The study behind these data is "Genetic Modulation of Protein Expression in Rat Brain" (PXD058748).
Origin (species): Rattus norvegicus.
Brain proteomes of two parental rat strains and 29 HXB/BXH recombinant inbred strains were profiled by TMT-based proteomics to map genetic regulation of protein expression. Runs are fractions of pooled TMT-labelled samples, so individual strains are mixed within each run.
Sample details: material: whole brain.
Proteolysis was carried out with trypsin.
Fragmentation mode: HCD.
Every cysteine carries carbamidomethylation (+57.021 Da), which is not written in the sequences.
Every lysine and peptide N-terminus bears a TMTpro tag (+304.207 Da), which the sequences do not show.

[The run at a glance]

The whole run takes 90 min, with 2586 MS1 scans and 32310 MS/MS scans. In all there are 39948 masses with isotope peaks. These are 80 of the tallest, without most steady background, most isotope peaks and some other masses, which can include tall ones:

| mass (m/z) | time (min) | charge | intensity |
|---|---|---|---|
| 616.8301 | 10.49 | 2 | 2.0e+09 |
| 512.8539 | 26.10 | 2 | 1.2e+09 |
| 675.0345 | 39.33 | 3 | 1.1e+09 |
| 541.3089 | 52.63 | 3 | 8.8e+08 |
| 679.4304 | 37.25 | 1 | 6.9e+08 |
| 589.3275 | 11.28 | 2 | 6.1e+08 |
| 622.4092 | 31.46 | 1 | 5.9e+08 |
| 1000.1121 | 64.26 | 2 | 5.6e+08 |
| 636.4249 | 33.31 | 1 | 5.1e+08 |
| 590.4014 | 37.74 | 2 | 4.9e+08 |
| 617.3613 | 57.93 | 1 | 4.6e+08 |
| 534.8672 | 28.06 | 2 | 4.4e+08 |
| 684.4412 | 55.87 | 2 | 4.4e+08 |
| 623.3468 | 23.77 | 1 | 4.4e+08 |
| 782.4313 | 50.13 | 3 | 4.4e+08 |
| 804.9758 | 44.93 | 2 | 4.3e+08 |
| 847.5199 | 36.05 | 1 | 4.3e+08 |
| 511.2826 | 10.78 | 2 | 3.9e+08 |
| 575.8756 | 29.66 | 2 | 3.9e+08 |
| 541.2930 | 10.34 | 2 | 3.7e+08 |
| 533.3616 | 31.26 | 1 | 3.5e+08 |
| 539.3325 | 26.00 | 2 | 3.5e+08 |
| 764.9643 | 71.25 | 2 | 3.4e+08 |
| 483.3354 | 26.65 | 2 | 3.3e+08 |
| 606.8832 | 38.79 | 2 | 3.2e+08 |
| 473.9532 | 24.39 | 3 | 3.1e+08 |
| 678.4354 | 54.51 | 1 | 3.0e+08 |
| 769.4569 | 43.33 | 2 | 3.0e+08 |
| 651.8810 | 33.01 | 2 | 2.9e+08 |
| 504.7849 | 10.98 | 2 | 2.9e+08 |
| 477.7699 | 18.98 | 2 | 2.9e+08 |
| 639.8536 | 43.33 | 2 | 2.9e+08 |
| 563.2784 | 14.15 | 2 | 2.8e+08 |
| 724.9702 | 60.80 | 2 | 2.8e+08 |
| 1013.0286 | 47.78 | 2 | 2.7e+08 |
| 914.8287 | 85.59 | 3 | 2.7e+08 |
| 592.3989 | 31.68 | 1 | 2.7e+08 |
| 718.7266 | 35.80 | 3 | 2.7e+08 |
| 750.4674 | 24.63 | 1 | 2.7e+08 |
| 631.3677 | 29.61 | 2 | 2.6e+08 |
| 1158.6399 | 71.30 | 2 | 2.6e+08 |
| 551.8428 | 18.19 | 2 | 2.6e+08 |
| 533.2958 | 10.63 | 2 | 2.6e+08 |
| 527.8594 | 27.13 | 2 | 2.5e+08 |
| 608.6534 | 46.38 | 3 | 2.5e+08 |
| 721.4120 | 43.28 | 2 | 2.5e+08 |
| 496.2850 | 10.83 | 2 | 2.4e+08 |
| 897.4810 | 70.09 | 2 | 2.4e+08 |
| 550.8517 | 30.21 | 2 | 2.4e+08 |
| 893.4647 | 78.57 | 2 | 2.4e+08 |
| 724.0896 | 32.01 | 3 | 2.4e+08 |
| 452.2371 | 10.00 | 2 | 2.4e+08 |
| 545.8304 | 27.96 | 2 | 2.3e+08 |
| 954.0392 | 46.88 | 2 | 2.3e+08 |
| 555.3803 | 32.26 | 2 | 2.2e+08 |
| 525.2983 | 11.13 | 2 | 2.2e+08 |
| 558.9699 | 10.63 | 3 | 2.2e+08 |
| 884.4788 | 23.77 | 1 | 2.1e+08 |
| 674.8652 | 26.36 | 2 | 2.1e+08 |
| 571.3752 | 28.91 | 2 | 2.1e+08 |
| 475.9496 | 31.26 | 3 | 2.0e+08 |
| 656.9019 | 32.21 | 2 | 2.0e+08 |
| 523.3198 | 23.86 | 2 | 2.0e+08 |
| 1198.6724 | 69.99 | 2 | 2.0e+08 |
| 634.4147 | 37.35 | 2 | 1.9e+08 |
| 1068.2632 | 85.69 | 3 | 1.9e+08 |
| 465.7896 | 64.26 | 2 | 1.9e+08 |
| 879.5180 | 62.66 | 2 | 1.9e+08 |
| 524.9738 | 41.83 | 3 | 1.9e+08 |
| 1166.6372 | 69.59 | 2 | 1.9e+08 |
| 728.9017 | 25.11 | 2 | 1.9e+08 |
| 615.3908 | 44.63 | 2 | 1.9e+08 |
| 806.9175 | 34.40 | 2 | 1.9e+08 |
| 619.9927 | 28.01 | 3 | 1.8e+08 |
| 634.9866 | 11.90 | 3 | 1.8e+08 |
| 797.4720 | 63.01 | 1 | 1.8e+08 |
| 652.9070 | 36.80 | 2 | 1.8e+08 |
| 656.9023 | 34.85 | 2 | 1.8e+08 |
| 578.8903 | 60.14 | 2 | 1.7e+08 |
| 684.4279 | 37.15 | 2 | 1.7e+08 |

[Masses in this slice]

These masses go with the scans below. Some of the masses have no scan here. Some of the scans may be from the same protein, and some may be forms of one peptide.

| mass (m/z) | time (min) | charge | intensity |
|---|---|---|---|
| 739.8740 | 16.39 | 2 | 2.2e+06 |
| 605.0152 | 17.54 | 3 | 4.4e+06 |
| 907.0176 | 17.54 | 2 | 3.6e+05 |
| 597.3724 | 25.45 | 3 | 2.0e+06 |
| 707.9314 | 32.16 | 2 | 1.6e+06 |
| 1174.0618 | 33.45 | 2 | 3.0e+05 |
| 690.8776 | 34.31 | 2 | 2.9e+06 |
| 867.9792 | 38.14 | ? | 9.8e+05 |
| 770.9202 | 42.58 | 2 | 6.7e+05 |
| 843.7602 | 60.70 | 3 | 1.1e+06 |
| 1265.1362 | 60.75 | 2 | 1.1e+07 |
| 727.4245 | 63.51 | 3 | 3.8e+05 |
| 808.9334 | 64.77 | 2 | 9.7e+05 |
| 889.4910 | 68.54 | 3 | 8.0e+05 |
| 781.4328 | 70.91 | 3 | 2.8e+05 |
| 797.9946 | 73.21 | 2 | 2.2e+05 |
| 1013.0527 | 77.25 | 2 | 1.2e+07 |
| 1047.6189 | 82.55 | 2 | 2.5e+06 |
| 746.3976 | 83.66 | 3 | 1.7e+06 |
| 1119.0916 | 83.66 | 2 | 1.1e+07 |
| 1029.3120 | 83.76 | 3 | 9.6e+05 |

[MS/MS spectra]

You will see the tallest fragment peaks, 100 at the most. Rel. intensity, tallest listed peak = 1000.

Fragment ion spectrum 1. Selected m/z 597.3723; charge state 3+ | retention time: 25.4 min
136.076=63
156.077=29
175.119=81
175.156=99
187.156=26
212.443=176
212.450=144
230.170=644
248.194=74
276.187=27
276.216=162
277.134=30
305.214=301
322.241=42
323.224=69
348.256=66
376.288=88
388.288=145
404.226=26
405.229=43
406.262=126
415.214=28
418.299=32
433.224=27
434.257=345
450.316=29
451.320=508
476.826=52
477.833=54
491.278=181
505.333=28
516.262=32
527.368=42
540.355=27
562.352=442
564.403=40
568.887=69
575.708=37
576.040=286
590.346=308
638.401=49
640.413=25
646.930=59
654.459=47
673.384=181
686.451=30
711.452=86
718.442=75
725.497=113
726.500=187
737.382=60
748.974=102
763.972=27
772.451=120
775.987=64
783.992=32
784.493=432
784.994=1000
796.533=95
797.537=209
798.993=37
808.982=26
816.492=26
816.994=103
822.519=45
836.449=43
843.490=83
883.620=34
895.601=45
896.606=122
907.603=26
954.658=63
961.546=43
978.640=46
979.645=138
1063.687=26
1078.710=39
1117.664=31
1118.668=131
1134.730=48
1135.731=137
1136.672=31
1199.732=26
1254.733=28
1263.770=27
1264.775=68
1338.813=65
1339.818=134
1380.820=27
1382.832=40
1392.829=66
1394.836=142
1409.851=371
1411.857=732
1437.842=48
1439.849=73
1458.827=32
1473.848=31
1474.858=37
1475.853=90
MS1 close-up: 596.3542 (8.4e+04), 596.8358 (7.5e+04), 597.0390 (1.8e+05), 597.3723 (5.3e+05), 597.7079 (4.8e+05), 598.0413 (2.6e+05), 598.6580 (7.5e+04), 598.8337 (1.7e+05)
Assignments:
| m/z | ion |
|---|---|
| 451.32 | y1 |
| 883.62 | y2 |
| 954.66 | y3 |
| 477.83 | y3(2+) |
| 527.37 | y4(2+) |
| 434.26 | b1 |
| 491.28 | b2 |
| 590.35 | b3 |
| 737.38 | b4 |
| 836.45 | b5 |
| 1339.82 | y7-NH3 |
| 673.38 | b4-CH4SO |
| 772.45 | b5-CH4SO |
| 843.49 | b6-CH4SO |
| 406.26 | a1 |
| 562.35 | a3 |
| 576.04 | p-CH4SO(3+) |
| 305.21 | intact tag |
Sequence: EGVM[+15.9949]VAKK (prob. 0.99)
Source protein: Plectin (Plec, P30427) (or a close relative)

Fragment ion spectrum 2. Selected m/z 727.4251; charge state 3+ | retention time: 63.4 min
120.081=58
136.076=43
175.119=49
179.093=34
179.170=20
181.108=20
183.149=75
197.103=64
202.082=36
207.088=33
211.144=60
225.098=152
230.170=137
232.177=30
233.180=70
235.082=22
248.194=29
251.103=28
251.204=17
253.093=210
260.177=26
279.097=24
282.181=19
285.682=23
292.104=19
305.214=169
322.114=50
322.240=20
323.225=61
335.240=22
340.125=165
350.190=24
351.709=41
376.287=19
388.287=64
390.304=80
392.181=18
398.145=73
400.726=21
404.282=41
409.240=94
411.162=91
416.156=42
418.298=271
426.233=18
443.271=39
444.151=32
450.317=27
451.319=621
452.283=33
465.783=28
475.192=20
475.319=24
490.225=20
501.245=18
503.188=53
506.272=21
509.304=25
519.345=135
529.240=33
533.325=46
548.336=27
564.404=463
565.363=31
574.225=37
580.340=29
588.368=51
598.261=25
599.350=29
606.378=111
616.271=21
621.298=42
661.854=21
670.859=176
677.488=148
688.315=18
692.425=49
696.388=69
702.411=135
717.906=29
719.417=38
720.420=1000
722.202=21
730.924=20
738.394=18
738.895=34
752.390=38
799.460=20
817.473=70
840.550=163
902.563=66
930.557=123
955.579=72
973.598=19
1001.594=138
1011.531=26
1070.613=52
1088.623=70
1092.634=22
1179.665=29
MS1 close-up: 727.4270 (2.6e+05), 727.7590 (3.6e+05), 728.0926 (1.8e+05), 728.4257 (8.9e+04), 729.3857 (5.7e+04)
Assignments:
| m/z | ion |
|---|---|
| 451.32 | y1 |
| 564.40 | y2 |
| 677.49 | y3 |
| 840.55 | y4 |
| 955.58 | y5 |
| 1092.63 | y6 |
| 1179.67 | y7 |
| 730.92 | y10(2+) |
| 418.30 | b1 |
| 519.35 | b2 |
| 606.38 | b3 |
| 720.42 | b4 |
| 817.47 | b5 |
| 930.56 | b6 |
| 1001.59 | b7 |
| 1088.62 | b8 |
| 670.86 | b10(2+) |
| 752.39 | b11(2+) |
| 588.37 | b3-H2O |
| 702.41 | b4-H2O |
| 799.46 | b5-H2O |
| 1070.61 | b8-H2O |
| 661.85 | b10-H2O(2+) |
| 390.30 | a1 |
| 692.43 | a4 |
| 902.56 | a6 |
| 973.60 | a7 |
| 183.15 | int(PL-CO) |
| 197.10 | int(SH-CO) |
| 202.08 | int(SN) |
| 207.09 | int(SH-H2O) |
| 211.14 | int(PL) |
| 225.10 | int(SH) |
| 251.10 | int(DY-CO) |
| 253.09 | int(HD) |
| 279.10 | int(DY) |
| 282.18 | int(PLA) |
| 322.11 | int(SHD-H2O) |
| 340.13 | int(SHD) |
| 392.18 | int(DYI) |
| 411.16 | int(ASHD) |
| 416.16 | int(HDY) |
| 503.19 | int(SHDY) |
| 506.27 | int(PLASH) |
| 529.24 | int(HDYI) |
| 621.30 | int(PLASHD) |
| 136.08 | Y immonium |
| 305.21 | intact tag |
Sequence: LTSNPLASHDYILK (prob. 0.99)
Source protein: Endoplasmic reticulum-Golgi intermediate compartment protein (Ergic1, A0ABK0LBR7)

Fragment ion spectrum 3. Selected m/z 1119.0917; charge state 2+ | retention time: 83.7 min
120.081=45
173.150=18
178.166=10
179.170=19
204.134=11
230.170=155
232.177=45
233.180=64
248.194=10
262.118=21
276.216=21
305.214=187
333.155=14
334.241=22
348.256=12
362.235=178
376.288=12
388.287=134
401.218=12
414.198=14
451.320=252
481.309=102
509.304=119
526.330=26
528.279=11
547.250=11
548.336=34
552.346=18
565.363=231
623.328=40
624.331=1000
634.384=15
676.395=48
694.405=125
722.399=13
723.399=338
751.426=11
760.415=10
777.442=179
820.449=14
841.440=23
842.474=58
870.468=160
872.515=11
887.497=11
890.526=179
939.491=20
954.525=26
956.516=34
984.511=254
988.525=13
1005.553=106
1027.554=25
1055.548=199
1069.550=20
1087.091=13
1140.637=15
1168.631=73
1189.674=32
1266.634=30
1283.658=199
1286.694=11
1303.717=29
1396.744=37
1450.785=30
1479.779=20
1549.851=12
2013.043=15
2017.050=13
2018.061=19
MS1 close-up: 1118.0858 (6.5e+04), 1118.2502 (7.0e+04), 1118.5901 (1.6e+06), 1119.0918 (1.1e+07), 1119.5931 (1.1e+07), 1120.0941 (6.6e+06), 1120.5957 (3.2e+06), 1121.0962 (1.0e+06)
Assignments:
| m/z | ion |
|---|---|
| 451.32 | y1 |
| 565.36 | y2 |
| 694.41 | y3 |
| 841.44 | y4 |
| 954.53 | y5 |
| 1069.55 | y6 |
| 362.24 | b1 |
| 509.30 | b2 |
| 624.33 | b3 |
| 723.40 | b4 |
| 870.47 | b5 |
| 984.51 | b6 |
| 1055.55 | b7 |
| 1168.63 | b8 |
| 1283.66 | b9 |
| 1396.74 | b10 |
| 548.34 | y2-NH3 |
| 676.40 | y3-H2O |
| 777.44 | y4-CH4SO |
| 890.53 | y5-CH4SO |
| 1005.55 | y6-CH4SO |
| 1189.67 | y8-CH4SO |
| 1303.72 | y9-CH4SO |
| 1450.79 | y10-CH4SO |
| 1549.85 | y11-CH4SO |
| 1266.63 | b9-NH3 |
| 1479.78 | b11-CH4SO |
| 334.24 | a1 |
| 481.31 | a2 |
| 842.47 | a5 |
| 956.52 | a6 |
| 1027.55 | a7 |
| 1140.64 | a8 |
| 1087.09 | p-CH4SO(2+) |
| 262.12 | int(FN) |
| 333.16 | int(FNA) |
| 414.20 | int(NALD) |
| 120.08 | F immonium |
| 305.21 | intact tag |
Sequence: GFDVFNALDLM[+15.9949]ENK (prob. 0.99)
Source protein: Glycylpeptide N-tetradecanoyltransferase 1 (Nmt1, Q8K1Q0)

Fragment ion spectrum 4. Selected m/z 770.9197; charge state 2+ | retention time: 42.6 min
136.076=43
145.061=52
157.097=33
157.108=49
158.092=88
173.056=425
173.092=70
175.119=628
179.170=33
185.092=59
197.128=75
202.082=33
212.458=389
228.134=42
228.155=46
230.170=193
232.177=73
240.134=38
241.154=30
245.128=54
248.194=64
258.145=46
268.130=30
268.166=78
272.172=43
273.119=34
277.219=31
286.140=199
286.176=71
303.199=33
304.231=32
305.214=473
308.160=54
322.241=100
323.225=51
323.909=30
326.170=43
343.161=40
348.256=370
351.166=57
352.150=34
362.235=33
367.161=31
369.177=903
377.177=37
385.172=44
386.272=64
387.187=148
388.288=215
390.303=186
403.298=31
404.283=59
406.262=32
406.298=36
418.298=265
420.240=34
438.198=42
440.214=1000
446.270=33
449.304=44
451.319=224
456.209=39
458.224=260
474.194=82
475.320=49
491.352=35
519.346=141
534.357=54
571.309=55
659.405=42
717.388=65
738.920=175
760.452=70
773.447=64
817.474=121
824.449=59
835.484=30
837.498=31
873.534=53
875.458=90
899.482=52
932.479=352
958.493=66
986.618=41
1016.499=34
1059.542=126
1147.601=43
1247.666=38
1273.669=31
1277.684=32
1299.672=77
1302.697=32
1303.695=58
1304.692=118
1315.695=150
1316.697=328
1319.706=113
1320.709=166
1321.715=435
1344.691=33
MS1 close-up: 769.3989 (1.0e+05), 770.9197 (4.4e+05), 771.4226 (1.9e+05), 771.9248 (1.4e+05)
Assignments:
| m/z | ion |
|---|---|
| 175.12 | y1 |
| 377.18 | y3 |
| 717.39 | y6 |
| 875.46 | y8 |
| 418.30 | b1 |
| 519.35 | b2 |
| 824.45 | b5 |
| 157.11 | y1-H2O |
| 158.09 | y1-NH3 |
| 273.12 | y2-NH3 |
| 474.19 | y4-NH3 |
| 958.49 | y9-CH4SO |
| 1059.54 | y10-CH4SO |
| 659.41 | b4-CH4SO |
| 760.45 | b5-CH4SO |
| 873.53 | b6-CH4SO |
| 986.62 | b7-CH4SO |
| 390.30 | a1 |
| 491.35 | a2 |
| 738.92 | p-CH4SO(2+) |
| 305.21 | intact tag |
Sequence: LTM[+15.9949]GTLLNSDR (prob. 0.90)
Source protein: Voltage-dependent calcium channel gamma-3 subunit (Cacng3, Q8VHX0)

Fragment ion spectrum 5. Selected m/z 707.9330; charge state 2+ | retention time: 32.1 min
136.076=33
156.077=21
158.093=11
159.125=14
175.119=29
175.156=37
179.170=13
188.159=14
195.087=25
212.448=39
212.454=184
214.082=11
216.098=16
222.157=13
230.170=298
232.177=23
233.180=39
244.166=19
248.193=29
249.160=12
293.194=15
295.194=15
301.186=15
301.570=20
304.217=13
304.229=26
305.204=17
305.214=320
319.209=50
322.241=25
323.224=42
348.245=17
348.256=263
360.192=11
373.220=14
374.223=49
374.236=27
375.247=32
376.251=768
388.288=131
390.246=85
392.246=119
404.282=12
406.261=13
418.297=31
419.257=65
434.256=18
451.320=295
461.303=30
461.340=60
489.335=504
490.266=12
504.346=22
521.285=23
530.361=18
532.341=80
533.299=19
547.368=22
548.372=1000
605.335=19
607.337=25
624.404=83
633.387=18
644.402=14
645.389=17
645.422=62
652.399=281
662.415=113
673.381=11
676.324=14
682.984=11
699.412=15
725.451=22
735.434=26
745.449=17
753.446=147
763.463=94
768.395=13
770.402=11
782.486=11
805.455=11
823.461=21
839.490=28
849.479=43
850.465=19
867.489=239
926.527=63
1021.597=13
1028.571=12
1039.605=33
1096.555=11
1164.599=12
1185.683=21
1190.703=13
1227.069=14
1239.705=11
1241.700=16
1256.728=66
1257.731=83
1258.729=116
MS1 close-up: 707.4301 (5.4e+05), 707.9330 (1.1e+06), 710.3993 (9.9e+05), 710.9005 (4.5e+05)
Assignments:
| m/z | ion |
|---|---|
| 451.32 | y1 |
| 548.37 | y2 |
| 662.42 | y3 |
| 763.46 | y4 |
| 926.53 | y5 |
| 1039.61 | y6 |
| 376.25 | b1 |
| 489.34 | b2 |
| 652.40 | b3 |
| 753.45 | b4 |
| 867.49 | b5 |
| 530.36 | y2-H2O |
| 644.40 | y3-H2O |
| 645.39 | y3-NH3 |
| 745.45 | y4-H2O |
| 1021.60 | y6-H2O |
| 735.43 | b4-H2O |
| 849.48 | b5-H2O |
| 850.47 | b5-NH3 |
| 348.26 | a1 |
| 461.34 | a2 |
| 624.40 | a3 |
| 725.45 | a4 |
| 839.49 | a5 |
| 699.41 | p-NH3(2+) |
| 216.10 | int(TN) |
| 136.08 | Y immonium |
| 305.21 | intact tag |
Sequence: ALYTNPK (prob. 0.99)
Source protein: Serine carboxypeptidase 1 (Scpep1, A0A8I5ZSM7)

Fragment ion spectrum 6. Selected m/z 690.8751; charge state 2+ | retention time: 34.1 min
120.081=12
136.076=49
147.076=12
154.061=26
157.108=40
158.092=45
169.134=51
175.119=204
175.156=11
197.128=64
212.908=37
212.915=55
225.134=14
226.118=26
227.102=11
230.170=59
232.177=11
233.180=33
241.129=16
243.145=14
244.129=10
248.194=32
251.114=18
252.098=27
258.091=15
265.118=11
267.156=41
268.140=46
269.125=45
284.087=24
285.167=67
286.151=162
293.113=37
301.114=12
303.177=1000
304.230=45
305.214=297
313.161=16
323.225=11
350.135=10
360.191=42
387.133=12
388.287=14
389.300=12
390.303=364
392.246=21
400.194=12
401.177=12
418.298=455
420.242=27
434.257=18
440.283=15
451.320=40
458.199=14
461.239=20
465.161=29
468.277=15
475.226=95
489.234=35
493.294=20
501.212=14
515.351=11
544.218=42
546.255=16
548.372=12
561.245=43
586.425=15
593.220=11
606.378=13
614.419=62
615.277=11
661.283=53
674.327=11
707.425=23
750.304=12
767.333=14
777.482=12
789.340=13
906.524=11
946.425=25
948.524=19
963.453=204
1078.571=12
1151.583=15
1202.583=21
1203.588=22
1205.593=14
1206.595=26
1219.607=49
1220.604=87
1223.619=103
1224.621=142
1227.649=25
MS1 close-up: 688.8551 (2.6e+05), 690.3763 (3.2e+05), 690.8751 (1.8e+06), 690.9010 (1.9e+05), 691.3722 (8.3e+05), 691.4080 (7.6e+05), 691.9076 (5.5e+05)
Assignments:
| m/z | ion |
|---|---|
| 175.12 | y1 |
| 303.18 | y2 |
| 475.23 | y4 |
| 767.33 | y6 |
| 963.45 | y8 |
| 418.30 | b1 |
| 515.35 | b2 |
| 614.42 | b3 |
| 777.48 | b4 |
| 906.52 | b5 |
| 1078.57 | b7 |
| 157.11 | y1-H2O |
| 158.09 | y1-NH3 |
| 285.17 | y2-H2O |
| 286.15 | y2-NH3 |
| 400.19 | y3-H2O |
| 401.18 | y3-NH3 |
| 458.20 | y4-NH3 |
| 750.30 | y6-NH3 |
| 946.43 | y8-NH3 |
| 390.30 | a1 |
| 586.43 | a3 |
| 169.13 | int(PV-CO) |
| 197.13 | int(PV) |
| 265.12 | int(YE-CO) |
| 293.11 | int(YE) |
| 301.11 | int(GDQ) |
| 350.14 | int(YEG) |
| 360.19 | int(PVY) |
| 465.16 | int(YEGD) |
| 489.23 | int(PVYE) |
| 546.26 | int(PVYEG) |
| 661.28 | int(PVYEGD) |
| 136.08 | Y immonium |
| 305.21 | intact tag |
Sequence: IPVYEGDQR (prob. 0.99)
Source protein: Metal transporter (Cnnm1, A0A8I6G7K3)

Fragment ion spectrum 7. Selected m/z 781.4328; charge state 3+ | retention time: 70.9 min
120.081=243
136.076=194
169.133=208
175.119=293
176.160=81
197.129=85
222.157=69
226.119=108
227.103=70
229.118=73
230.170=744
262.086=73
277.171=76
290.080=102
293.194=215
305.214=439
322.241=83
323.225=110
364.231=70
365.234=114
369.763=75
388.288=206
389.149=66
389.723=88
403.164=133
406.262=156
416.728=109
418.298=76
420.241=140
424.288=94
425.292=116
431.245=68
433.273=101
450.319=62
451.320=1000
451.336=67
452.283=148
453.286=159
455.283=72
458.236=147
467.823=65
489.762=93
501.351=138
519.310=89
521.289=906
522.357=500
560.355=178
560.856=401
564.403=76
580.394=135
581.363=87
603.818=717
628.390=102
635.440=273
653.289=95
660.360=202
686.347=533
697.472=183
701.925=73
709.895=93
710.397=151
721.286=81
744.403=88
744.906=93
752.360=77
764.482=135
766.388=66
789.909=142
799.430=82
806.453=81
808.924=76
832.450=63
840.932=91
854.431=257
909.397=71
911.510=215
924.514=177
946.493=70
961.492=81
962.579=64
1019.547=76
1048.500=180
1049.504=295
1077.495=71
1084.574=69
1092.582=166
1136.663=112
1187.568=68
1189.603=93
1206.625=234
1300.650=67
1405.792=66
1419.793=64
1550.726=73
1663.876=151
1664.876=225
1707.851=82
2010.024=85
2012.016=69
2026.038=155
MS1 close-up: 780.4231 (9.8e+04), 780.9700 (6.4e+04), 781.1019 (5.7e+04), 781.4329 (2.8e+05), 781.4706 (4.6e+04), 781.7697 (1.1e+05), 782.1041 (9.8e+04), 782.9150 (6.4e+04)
Assignments:
| m/z | ion |
|---|---|
| 451.32 | y1 |
| 522.36 | y2 |
| 635.44 | y3 |
| 764.48 | y4 |
| 924.51 | y5 |
| 1136.66 | y7 |
| 911.51 | y13(2+) |
| 406.26 | b1 |
| 521.29 | b2 |
| 389.72 | b4(2+) |
| 489.76 | b6(2+) |
| 1206.63 | b8 |
| 603.82 | b8(2+) |
| 660.36 | b9(2+) |
| 709.90 | b10(2+) |
| 789.91 | b11(2+) |
| 1707.85 | b12 |
| 854.43 | b12(2+) |
| 946.49 | b14(2+) |
| 832.45 | b5-NH3 |
| 416.73 | b5-NH3(2+) |
| 961.49 | b6-NH3 |
| 1189.60 | b8-NH3 |
| 389.15 | int(VCE) |
| 403.16 | int(CEL) |
| 458.24 | int(TRAE) |
| 305.21 | intact tag |
| 710.40 | b10(2+) isotope |
Sequence: TDTRAEIDLVCELAK (prob. 0.99)
Source protein: Monofunctional C1-tetrahydrofolate synthase, mitochondrial (Mthfd1l, B2GUZ3)

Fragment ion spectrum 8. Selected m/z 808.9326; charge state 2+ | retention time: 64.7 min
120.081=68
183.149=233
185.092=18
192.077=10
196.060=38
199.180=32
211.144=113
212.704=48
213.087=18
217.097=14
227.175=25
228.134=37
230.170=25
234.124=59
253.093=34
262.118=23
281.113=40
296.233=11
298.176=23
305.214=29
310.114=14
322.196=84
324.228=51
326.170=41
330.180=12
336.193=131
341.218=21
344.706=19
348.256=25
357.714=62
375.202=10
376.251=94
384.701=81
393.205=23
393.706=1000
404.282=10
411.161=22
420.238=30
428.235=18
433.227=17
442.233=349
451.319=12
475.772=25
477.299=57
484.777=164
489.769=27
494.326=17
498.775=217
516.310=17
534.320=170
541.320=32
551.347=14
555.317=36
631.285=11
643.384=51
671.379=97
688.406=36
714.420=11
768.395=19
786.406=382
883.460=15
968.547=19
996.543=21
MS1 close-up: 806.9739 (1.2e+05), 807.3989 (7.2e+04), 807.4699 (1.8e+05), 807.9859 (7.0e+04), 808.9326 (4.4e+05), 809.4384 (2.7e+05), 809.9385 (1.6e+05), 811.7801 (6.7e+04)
Assignments:
| m/z | ion |
|---|---|
| 281.11 | y2 |
| 376.25 | b1 |
| 477.30 | b2 |
| 534.32 | b3 |
| 671.38 | b4 |
| 786.41 | b5 |
| 883.46 | b6 |
| 442.23 | b6(2+) |
| 996.54 | b7 |
| 498.78 | b7(2+) |
| 555.32 | b8(2+) |
| 516.31 | b3-H2O |
| 768.40 | b5-H2O |
| 433.23 | b6-H2O(2+) |
| 489.77 | b7-H2O(2+) |
| 348.26 | a1 |
| 643.38 | a4 |
| 968.55 | a7 |
| 310.11 | int(GHD) |
| 324.23 | int(PII) |
| 326.17 | int(DPI) |
| 341.22 | int(ILN) |
| 375.20 | int(LNF) |
| 411.16 | int(TGHD) |
| 120.08 | F immonium |
| 305.21 | intact tag |
Sequence: ATGHDPIILNFD (prob. 0.99)
Source protein: PrdX deacylase domain-containing protein 1 (Prorsd1, A0ABZ3NNM8)

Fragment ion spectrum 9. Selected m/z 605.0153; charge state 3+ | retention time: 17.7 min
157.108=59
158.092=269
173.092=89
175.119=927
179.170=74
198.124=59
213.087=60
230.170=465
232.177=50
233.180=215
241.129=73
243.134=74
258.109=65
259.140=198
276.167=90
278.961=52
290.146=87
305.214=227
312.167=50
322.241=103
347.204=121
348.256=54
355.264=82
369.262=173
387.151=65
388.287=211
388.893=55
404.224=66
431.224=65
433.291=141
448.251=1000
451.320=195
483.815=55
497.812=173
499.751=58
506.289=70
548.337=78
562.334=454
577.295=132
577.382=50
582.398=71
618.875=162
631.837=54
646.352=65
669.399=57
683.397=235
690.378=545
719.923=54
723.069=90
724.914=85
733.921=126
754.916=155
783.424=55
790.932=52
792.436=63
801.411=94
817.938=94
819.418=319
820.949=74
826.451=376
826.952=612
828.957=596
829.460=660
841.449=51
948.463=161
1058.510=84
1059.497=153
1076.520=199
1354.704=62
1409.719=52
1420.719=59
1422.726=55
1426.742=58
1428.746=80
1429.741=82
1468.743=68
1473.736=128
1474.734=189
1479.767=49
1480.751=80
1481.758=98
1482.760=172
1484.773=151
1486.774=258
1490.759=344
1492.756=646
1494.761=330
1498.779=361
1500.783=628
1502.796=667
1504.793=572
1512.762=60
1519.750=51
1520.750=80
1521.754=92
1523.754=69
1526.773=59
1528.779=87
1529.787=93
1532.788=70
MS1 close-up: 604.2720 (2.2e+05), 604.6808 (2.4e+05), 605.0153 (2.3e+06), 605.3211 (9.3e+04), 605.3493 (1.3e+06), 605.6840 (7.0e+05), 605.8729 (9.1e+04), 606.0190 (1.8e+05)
Assignments:
| m/z | ion |
|---|---|
| 175.12 | y1 |
| 276.17 | y2 |
| 347.20 | y3 |
| 448.25 | y4 |
| 577.30 | y5 |
| 690.38 | y6 |
| 819.42 | y7 |
| 948.46 | y8 |
| 1076.52 | y9 |
| 369.26 | b1(2+) |
| 433.29 | b2(2+) |
| 497.81 | b3(2+) |
| 562.33 | b4(2+) |
| 618.88 | b5(2+) |
| 683.40 | b6(2+) |
| 733.92 | b7(2+) |
| 157.11 | y1-H2O |
| 158.09 | y1-NH3 |
| 259.14 | y2-NH3 |
| 431.22 | y4-NH3 |
| 801.41 | y7-H2O |
| 1058.51 | y9-H2O |
| 1059.50 | y9-NH3 |
| 724.91 | b7-H2O(2+) |
| 387.15 | int(QEE) |
| 305.21 | intact tag |
Sequence: KQEELETATR (prob. 0.99)
Source protein: Glycerol-3-phosphate dehydrogenase, mitochondrial (Gpd2, P35571)

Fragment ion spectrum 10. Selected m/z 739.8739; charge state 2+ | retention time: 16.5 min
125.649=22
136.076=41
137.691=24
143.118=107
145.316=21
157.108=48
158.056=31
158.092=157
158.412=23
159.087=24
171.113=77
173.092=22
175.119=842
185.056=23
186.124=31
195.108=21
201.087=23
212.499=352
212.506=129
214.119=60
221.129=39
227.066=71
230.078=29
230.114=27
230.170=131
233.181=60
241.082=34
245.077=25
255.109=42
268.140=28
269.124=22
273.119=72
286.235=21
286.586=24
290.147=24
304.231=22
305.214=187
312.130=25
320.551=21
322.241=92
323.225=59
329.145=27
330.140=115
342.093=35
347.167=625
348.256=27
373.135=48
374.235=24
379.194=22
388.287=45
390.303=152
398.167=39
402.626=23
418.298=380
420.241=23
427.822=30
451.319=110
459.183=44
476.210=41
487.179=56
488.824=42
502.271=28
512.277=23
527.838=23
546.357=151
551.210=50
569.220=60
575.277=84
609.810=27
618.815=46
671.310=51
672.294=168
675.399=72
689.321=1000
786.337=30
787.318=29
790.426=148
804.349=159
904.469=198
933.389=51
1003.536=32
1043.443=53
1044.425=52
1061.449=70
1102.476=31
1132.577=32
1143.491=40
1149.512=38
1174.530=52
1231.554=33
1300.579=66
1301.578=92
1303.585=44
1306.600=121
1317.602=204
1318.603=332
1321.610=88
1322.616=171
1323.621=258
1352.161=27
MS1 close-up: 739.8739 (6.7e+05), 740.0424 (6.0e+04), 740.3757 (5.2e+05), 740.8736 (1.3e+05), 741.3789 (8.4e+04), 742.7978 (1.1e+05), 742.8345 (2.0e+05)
Assignments:
| m/z | ion |
|---|---|
| 175.12 | y1 |
| 290.15 | y2 |
| 347.17 | y3 |
| 476.21 | y4 |
| 575.28 | y5 |
| 689.32 | y6 |
| 804.35 | y7 |
| 933.39 | y8 |
| 1061.45 | y9 |
| 418.30 | b1 |
| 546.36 | b2 |
| 675.40 | b3 |
| 790.43 | b4 |
| 904.47 | b5 |
| 1003.54 | b6 |
| 1132.58 | b7 |
| 157.11 | y1-H2O |
| 158.09 | y1-NH3 |
| 273.12 | y2-NH3 |
| 330.14 | y3-NH3 |
| 459.18 | y4-NH3 |
| 671.31 | y6-H2O |
| 672.29 | y6-NH3 |
| 786.34 | y7-H2O |
| 787.32 | y7-NH3 |
| 1043.44 | y9-H2O |
| 1044.43 | y9-NH3 |
| 390.30 | a1 |
| 186.12 | int(NV-CO) |
| 214.12 | int(NV) |
| 227.07 | int(ED-H2O) |
| 230.08 | int(DN) |
| 245.08 | int(ED) |
| 329.15 | int(DNV) |
| 373.14 | int(QED) |
| 487.18 | int(QEDN) |
| 305.21 | intact tag |
Sequence: LQEDNVEGDR (prob. 0.99)
Source protein: Nucleoporin 205 (Nup205, A0A8I5ZJ67)

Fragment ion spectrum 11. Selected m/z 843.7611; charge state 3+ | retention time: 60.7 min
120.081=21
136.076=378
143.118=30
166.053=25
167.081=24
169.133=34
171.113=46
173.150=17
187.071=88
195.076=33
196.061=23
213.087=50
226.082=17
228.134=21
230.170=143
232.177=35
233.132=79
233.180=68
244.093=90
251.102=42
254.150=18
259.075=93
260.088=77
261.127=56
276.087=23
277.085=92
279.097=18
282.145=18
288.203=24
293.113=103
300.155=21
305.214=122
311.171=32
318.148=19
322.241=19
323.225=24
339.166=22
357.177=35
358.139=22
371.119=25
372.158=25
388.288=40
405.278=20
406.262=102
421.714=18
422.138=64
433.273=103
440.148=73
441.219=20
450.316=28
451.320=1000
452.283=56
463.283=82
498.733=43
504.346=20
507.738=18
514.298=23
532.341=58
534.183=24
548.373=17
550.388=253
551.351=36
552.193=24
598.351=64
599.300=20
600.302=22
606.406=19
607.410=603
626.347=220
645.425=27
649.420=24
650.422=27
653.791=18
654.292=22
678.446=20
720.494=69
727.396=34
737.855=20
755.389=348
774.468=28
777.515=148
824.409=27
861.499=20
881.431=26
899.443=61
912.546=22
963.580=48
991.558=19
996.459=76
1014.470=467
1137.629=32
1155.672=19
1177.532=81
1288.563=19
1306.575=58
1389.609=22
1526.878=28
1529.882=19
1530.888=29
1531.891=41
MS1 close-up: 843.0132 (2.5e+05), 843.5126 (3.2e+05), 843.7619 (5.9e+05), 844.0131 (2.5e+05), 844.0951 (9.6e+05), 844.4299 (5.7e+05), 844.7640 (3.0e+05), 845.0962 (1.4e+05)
Assignments:
| m/z | ion |
|---|---|
| 451.32 | y1 |
| 550.39 | y2 |
| 607.41 | y3 |
| 720.49 | y4 |
| 777.52 | y5 |
| 963.58 | y7 |
| 406.26 | b1 |
| 463.28 | b2 |
| 626.35 | b3 |
| 755.39 | b4 |
| 899.44 | b6 |
| 1014.47 | b7 |
| 1177.53 | b8 |
| 1306.58 | b9 |
| 824.41 | b5-H2O |
| 881.43 | b6-H2O |
| 996.46 | b7-H2O |
| 1288.56 | b9-H2O |
| 1389.61 | b10-CH4SO |
| 598.35 | a3 |
| 727.40 | a4 |
| 143.12 | int(LG-CO) |
| 171.11 | int(LG) |
| 187.07 | int(GE) |
| 226.08 | int(GEG-H2O) |
| 228.13 | int(GLG) |
| 233.13 | int(M[+15.9949]L-CO) |
| 244.09 | int(GEG) |
| 251.10 | int(DY-CO) |
| 259.08 | int(EM[+15.9949]-H2O) |
| 260.09 | int(SGD) |
| 261.13 | int(M[+15.9949]L) |
| 277.09 | int(EM[+15.9949]) |
| 279.10 | int(DY) |
| 282.15 | int(LGE-H2O) |
| 293.11 | int(YE) |
| 300.16 | int(LGE) |
| 318.15 | int(M[+15.9949]LG) |
| 357.18 | int(LGEG) |
| 422.14 | int(YEM[+15.9949]-H2O) |
| 440.15 | int(YEM[+15.9949]) |
| 136.08 | Y immonium |
| 305.21 | intact tag |
Sequence: TGYESGDYEM[+15.9949]LGEGLGVK (prob. 0.99)
Source protein: Dynactin subunit 2 (Dctn2, Q6AYH5)
Probable co-eluting peptide: QVLESFQVK [z=2] - b2 532.34, b3 645.43, y3 678.45, b4 774.47, b5 861.50, y5 912.55

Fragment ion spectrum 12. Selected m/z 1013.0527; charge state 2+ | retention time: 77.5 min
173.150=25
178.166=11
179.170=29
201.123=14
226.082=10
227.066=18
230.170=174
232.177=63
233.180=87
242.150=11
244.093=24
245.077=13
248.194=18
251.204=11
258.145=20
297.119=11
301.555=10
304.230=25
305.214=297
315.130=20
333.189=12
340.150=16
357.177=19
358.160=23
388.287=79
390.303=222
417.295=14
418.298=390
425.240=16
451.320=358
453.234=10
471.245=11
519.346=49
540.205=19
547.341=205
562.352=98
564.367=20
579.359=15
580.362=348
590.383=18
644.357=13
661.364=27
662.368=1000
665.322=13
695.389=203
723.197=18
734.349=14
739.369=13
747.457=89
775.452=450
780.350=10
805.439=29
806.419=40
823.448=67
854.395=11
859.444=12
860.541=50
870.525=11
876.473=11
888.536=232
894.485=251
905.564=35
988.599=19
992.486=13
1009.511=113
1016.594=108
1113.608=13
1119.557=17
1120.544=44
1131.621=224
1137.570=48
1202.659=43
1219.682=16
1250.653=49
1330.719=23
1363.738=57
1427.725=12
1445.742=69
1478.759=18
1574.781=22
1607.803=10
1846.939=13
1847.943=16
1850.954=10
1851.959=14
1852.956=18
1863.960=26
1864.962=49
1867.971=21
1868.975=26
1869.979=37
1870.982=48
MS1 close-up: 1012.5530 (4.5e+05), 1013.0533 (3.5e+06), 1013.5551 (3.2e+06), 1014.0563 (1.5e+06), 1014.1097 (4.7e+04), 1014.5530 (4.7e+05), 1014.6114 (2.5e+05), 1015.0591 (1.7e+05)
Assignments:
| m/z | ion |
|---|---|
| 451.32 | y1 |
| 580.36 | y2 |
| 695.39 | y3 |
| 823.45 | y4 |
| 894.49 | y5 |
| 1009.51 | y6 |
| 1137.57 | y7 |
| 1250.65 | y8 |
| 1363.74 | y9 |
| 1478.76 | y10 |
| 1607.80 | y11 |
| 418.30 | b1 |
| 547.34 | b2 |
| 662.37 | b3 |
| 775.45 | b4 |
| 888.54 | b5 |
| 1016.59 | b6 |
| 1131.62 | b7 |
| 1202.66 | b8 |
| 1330.72 | b9 |
| 1445.74 | b10 |
| 1574.78 | b11 |
| 562.35 | y2-H2O |
| 805.44 | y4-H2O |
| 806.42 | y4-NH3 |
| 876.47 | y5-H2O |
| 992.49 | y6-NH3 |
| 1119.56 | y7-H2O |
| 1120.54 | y7-NH3 |
| 644.36 | b3-H2O |
| 870.53 | b5-H2O |
| 1113.61 | b7-H2O |
| 1427.73 | b10-H2O |
| 390.30 | a1 |
| 519.35 | a2 |
| 747.46 | a4 |
| 860.54 | a5 |
| 988.60 | a6 |
| 227.07 | int(ED-H2O) |
| 242.15 | int(LQ) |
| 244.09 | int(QD) |
| 245.08 | int(ED) |
| 315.13 | int(QDA) |
| 340.15 | int(EDL-H2O) |
| 357.18 | int(LQD) |
| 358.16 | int(EDL) |
| 471.25 | int(EDLL) |
| 305.21 | intact tag |
Sequence: LEDLLQDAQDEK (prob. 0.99)
Source protein: Plectin (Plec, P30427)

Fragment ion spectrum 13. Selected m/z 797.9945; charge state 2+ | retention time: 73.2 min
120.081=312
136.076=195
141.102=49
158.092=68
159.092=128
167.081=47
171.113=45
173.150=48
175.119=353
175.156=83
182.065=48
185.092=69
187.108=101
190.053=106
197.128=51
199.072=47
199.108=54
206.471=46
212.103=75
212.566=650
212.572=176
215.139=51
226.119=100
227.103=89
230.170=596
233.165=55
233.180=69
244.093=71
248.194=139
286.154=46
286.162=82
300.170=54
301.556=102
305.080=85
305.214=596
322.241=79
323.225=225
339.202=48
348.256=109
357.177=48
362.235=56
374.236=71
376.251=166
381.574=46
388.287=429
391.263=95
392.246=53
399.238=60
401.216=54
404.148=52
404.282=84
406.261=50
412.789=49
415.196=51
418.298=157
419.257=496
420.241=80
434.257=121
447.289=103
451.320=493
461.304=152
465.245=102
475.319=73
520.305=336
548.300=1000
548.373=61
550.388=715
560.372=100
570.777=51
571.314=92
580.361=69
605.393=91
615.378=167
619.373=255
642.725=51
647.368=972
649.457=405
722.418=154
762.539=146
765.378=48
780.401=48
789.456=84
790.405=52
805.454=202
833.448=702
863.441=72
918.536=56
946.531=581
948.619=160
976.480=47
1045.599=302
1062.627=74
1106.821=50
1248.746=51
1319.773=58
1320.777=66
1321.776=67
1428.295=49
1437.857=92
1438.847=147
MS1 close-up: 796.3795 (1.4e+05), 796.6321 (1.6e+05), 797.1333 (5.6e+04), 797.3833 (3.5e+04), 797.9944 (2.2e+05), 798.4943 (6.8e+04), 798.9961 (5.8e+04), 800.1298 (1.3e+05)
Assignments:
| m/z | ion |
|---|---|
| 550.39 | y2 |
| 649.46 | y3 |
| 762.54 | y4 |
| 948.62 | y5 |
| 419.26 | b1 |
| 548.30 | b2 |
| 647.37 | b3 |
| 833.45 | b4 |
| 946.53 | b5 |
| 1045.60 | b6 |
| 580.36 | y7-NH3(2+) |
| 391.26 | a1 |
| 520.31 | a2 |
| 619.37 | a3 |
| 805.45 | a4 |
| 918.54 | a5 |
| 399.24 | int(VWL) |
| 415.20 | int(EVW) |
| 159.09 | W immonium |
| 305.21 | intact tag |
Sequence: NEVWLVKV (prob. 0.80); else something else (prob. 0.20)
Source protein: Heme-binding protein 1 (Hebp1, A0A9K3Y6Z3), if the peptide is right

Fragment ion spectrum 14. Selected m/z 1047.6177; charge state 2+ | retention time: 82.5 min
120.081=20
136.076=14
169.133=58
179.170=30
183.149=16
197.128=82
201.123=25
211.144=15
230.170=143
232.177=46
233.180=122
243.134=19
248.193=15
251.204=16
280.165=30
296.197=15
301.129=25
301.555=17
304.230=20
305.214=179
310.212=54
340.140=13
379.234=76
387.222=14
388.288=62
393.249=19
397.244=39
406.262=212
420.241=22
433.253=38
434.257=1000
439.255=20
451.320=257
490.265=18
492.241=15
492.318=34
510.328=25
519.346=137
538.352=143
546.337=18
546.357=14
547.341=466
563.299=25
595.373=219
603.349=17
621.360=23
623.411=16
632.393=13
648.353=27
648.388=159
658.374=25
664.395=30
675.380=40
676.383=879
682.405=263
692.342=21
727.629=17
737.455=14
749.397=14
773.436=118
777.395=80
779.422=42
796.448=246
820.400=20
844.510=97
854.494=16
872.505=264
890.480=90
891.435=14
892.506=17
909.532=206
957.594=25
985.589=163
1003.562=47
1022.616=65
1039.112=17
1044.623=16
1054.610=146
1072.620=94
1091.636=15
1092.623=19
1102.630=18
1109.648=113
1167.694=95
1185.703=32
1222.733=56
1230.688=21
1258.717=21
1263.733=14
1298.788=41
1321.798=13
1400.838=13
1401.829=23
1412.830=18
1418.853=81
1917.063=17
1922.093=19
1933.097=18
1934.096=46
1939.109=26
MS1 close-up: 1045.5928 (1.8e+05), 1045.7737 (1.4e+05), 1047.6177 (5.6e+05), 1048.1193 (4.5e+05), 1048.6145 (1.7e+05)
Assignments:
| m/z | ion |
|---|---|
| 451.32 | y1 |
| 538.35 | y2 |
| 595.37 | y3 |
| 682.41 | y4 |
| 796.45 | y5 |
| 909.53 | y6 |
| 1022.62 | y7 |
| 1109.65 | y8 |
| 1222.73 | y9 |
| 1321.80 | y10 |
| 1418.85 | y11 |
| 434.26 | b1 |
| 547.34 | b2 |
| 676.38 | b3 |
| 773.44 | b4 |
| 872.51 | b5 |
| 985.59 | b6 |
| 1072.62 | b7 |
| 1185.70 | b8 |
| 1298.79 | b9 |
| 1412.83 | b10 |
| 664.40 | y4-H2O |
| 779.42 | y5-NH3 |
| 892.51 | y6-NH3 |
| 1091.64 | y8-H2O |
| 1092.62 | y8-NH3 |
| 1400.84 | y11-H2O |
| 1401.83 | y11-NH3 |
| 658.37 | b3-H2O |
| 854.49 | b5-H2O |
| 1054.61 | b7-H2O |
| 1167.69 | b8-H2O |
| 406.26 | a1 |
| 519.35 | a2 |
| 648.39 | a3 |
| 844.51 | a5 |
| 957.59 | a6 |
| 1044.62 | a7 |
| 1039.11 | p-NH3(2+) |
| 169.13 | int(PV-CO) |
| 197.13 | int(PV) |
| 201.12 | int(LS) |
| 243.13 | int(IE) |
| 310.21 | int(PVL) |
| 397.24 | int(PVLS) |
| 439.26 | int(IEPV) |
| 510.33 | int(PVLSI) |
| 623.41 | int(PVLSIL) |
| 305.21 | intact tag |
Sequence: EIEPVLSILNSGSK (prob. 0.99)
Source protein: Nitric oxide synthase 1 (Nos1, P29476)

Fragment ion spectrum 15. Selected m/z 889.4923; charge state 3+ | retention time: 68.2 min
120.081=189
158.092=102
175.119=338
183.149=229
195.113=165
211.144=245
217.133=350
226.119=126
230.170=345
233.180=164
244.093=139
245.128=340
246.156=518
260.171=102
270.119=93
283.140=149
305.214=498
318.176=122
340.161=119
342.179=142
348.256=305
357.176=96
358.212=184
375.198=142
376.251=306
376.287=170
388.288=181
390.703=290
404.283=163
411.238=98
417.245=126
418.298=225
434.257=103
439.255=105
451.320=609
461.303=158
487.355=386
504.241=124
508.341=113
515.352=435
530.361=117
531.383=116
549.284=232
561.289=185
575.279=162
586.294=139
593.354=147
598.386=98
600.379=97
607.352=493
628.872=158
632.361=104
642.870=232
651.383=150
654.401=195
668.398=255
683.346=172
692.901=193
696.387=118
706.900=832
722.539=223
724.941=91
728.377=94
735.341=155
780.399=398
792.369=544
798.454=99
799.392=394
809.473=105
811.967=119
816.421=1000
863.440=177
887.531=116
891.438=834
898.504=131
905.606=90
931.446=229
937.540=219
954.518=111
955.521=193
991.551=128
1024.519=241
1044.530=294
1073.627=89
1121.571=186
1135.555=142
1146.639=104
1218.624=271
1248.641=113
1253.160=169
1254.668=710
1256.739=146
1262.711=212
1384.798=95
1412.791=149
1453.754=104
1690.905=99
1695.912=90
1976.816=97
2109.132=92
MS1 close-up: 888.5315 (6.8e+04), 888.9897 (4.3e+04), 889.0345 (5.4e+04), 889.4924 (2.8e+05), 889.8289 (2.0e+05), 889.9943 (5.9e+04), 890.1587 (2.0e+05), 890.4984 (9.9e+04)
Assignments:
| m/z | ion |
|---|---|
| 175.12 | y1 |
| 246.16 | y2 |
| 375.20 | y3 |
| 504.24 | y4 |
| 575.28 | y5 |
| 816.42 | y7 |
| 931.45 | y8 |
| 1044.53 | y9 |
| 1254.67 | y11 |
| 1453.75 | y13 |
| 404.28 | b1 |
| 461.30 | b2 |
| 607.35 | b9(2+) |
| 642.87 | b10(2+) |
| 1412.79 | b11 |
| 706.90 | b11(2+) |
| 811.97 | b13(2+) |
| 1146.64 | b19(2+) |
| 158.09 | y1-NH3 |
| 799.39 | y7-NH3 |
| 600.38 | b3-NH3 |
| 898.50 | b6-NH3 |
| 376.29 | a1 |
| 1384.80 | a11 |
| 357.18 | int(IDQ) |
| 439.26 | int(PIID) |
| 305.21 | intact tag |
Sequence: VGRPSNIGQAQPIIDQLAEEAR (prob. 0.99)
Source protein: Poly(U)-binding-splicing factor PUF60 (Puf60, Q9WV25)

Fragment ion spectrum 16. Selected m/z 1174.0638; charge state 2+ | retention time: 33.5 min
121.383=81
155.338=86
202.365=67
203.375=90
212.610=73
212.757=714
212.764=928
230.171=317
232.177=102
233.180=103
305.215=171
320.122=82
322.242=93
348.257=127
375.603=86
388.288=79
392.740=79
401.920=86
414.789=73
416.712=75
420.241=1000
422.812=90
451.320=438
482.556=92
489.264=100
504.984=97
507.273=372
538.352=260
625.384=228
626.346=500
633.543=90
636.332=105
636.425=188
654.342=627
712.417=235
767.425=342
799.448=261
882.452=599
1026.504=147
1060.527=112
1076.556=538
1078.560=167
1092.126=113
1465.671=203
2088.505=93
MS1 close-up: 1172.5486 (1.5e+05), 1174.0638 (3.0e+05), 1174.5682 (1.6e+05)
Assignments:
| m/z | ion |
|---|---|
| 451.32 | y1 |
| 538.35 | y2 |
| 625.38 | y3 |
| 712.42 | y4 |
| 799.45 | y5 |
| 1060.53 | y7 |
| 1465.67 | y12 |
| 420.24 | b1 |
| 507.27 | b2 |
| 654.34 | b3 |
| 767.43 | b4 |
| 882.45 | b5 |
| 1026.50 | b7 |
| 489.26 | b2-H2O |
| 636.33 | b3-H2O |
| 626.35 | a3 |
| 305.22 | intact tag |
Sequence: DSFIDSGSSSCTSSSSK (prob. 0.99)
Source protein: Ataxin 2 (Atxn2, A0A8I5ZRB2)

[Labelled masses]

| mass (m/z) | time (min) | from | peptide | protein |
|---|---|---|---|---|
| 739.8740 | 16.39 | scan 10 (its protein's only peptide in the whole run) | LQEDNVEGDR | Nup205 (rests on one peptide) |
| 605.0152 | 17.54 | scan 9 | KQEELETATR | Gpd2 |
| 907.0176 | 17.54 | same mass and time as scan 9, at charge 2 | KQEELETATR | Gpd2 |
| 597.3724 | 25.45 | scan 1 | EGVM[+15.9949]VAKK | Plec (or a close relative) |
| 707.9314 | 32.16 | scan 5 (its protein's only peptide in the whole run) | ALYTNPK | Scpep1 (rests on one peptide) |
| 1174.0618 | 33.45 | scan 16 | DSFIDSGSSSCTSSSSK | Atxn2 |
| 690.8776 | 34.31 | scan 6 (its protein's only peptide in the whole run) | IPVYEGDQR | Cnnm1 (rests on one peptide) |
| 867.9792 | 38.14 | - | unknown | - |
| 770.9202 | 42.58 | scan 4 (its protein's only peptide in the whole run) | LTM[+15.9949]GTLLNSDR | Cacng3 (rests on one peptide) |
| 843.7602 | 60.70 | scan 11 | TGYESGDYEM[+15.9949]LGEGLGVK | Dctn2 |
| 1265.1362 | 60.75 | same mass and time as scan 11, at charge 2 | TGYESGDYEM[+15.9949]LGEGLGVK | Dctn2 |
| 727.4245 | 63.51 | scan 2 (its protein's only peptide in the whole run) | LTSNPLASHDYILK | Ergic1 (rests on one peptide) |
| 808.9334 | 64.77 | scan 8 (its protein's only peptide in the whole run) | ATGHDPIILNFD | Prorsd1 (rests on one peptide) |
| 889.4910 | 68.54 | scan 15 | VGRPSNIGQAQPIIDQLAEEAR | Puf60 |
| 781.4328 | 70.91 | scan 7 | TDTRAEIDLVCELAK | Mthfd1l |
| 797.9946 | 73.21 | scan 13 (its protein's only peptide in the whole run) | NEVWLVKV (uncertain) | Hebp1, if the peptide is right (rests on one peptide) |
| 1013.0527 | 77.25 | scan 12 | LEDLLQDAQDEK | Plec |
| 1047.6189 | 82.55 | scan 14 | EIEPVLSILNSGSK | Nos1 |
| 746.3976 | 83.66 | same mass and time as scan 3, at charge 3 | GFDVFNALDLM[+15.9949]ENK | Nmt1 |
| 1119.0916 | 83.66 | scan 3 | GFDVFNALDLM[+15.9949]ENK | Nmt1 |
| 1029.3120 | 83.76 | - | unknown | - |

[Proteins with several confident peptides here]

- Scans 1 and 12: 2 peptides of Plectin (Plec, P30427). These scans cover residues 22-29 and 900-911 of its 4687 residues. 1 of the peptides could also come from a close relative.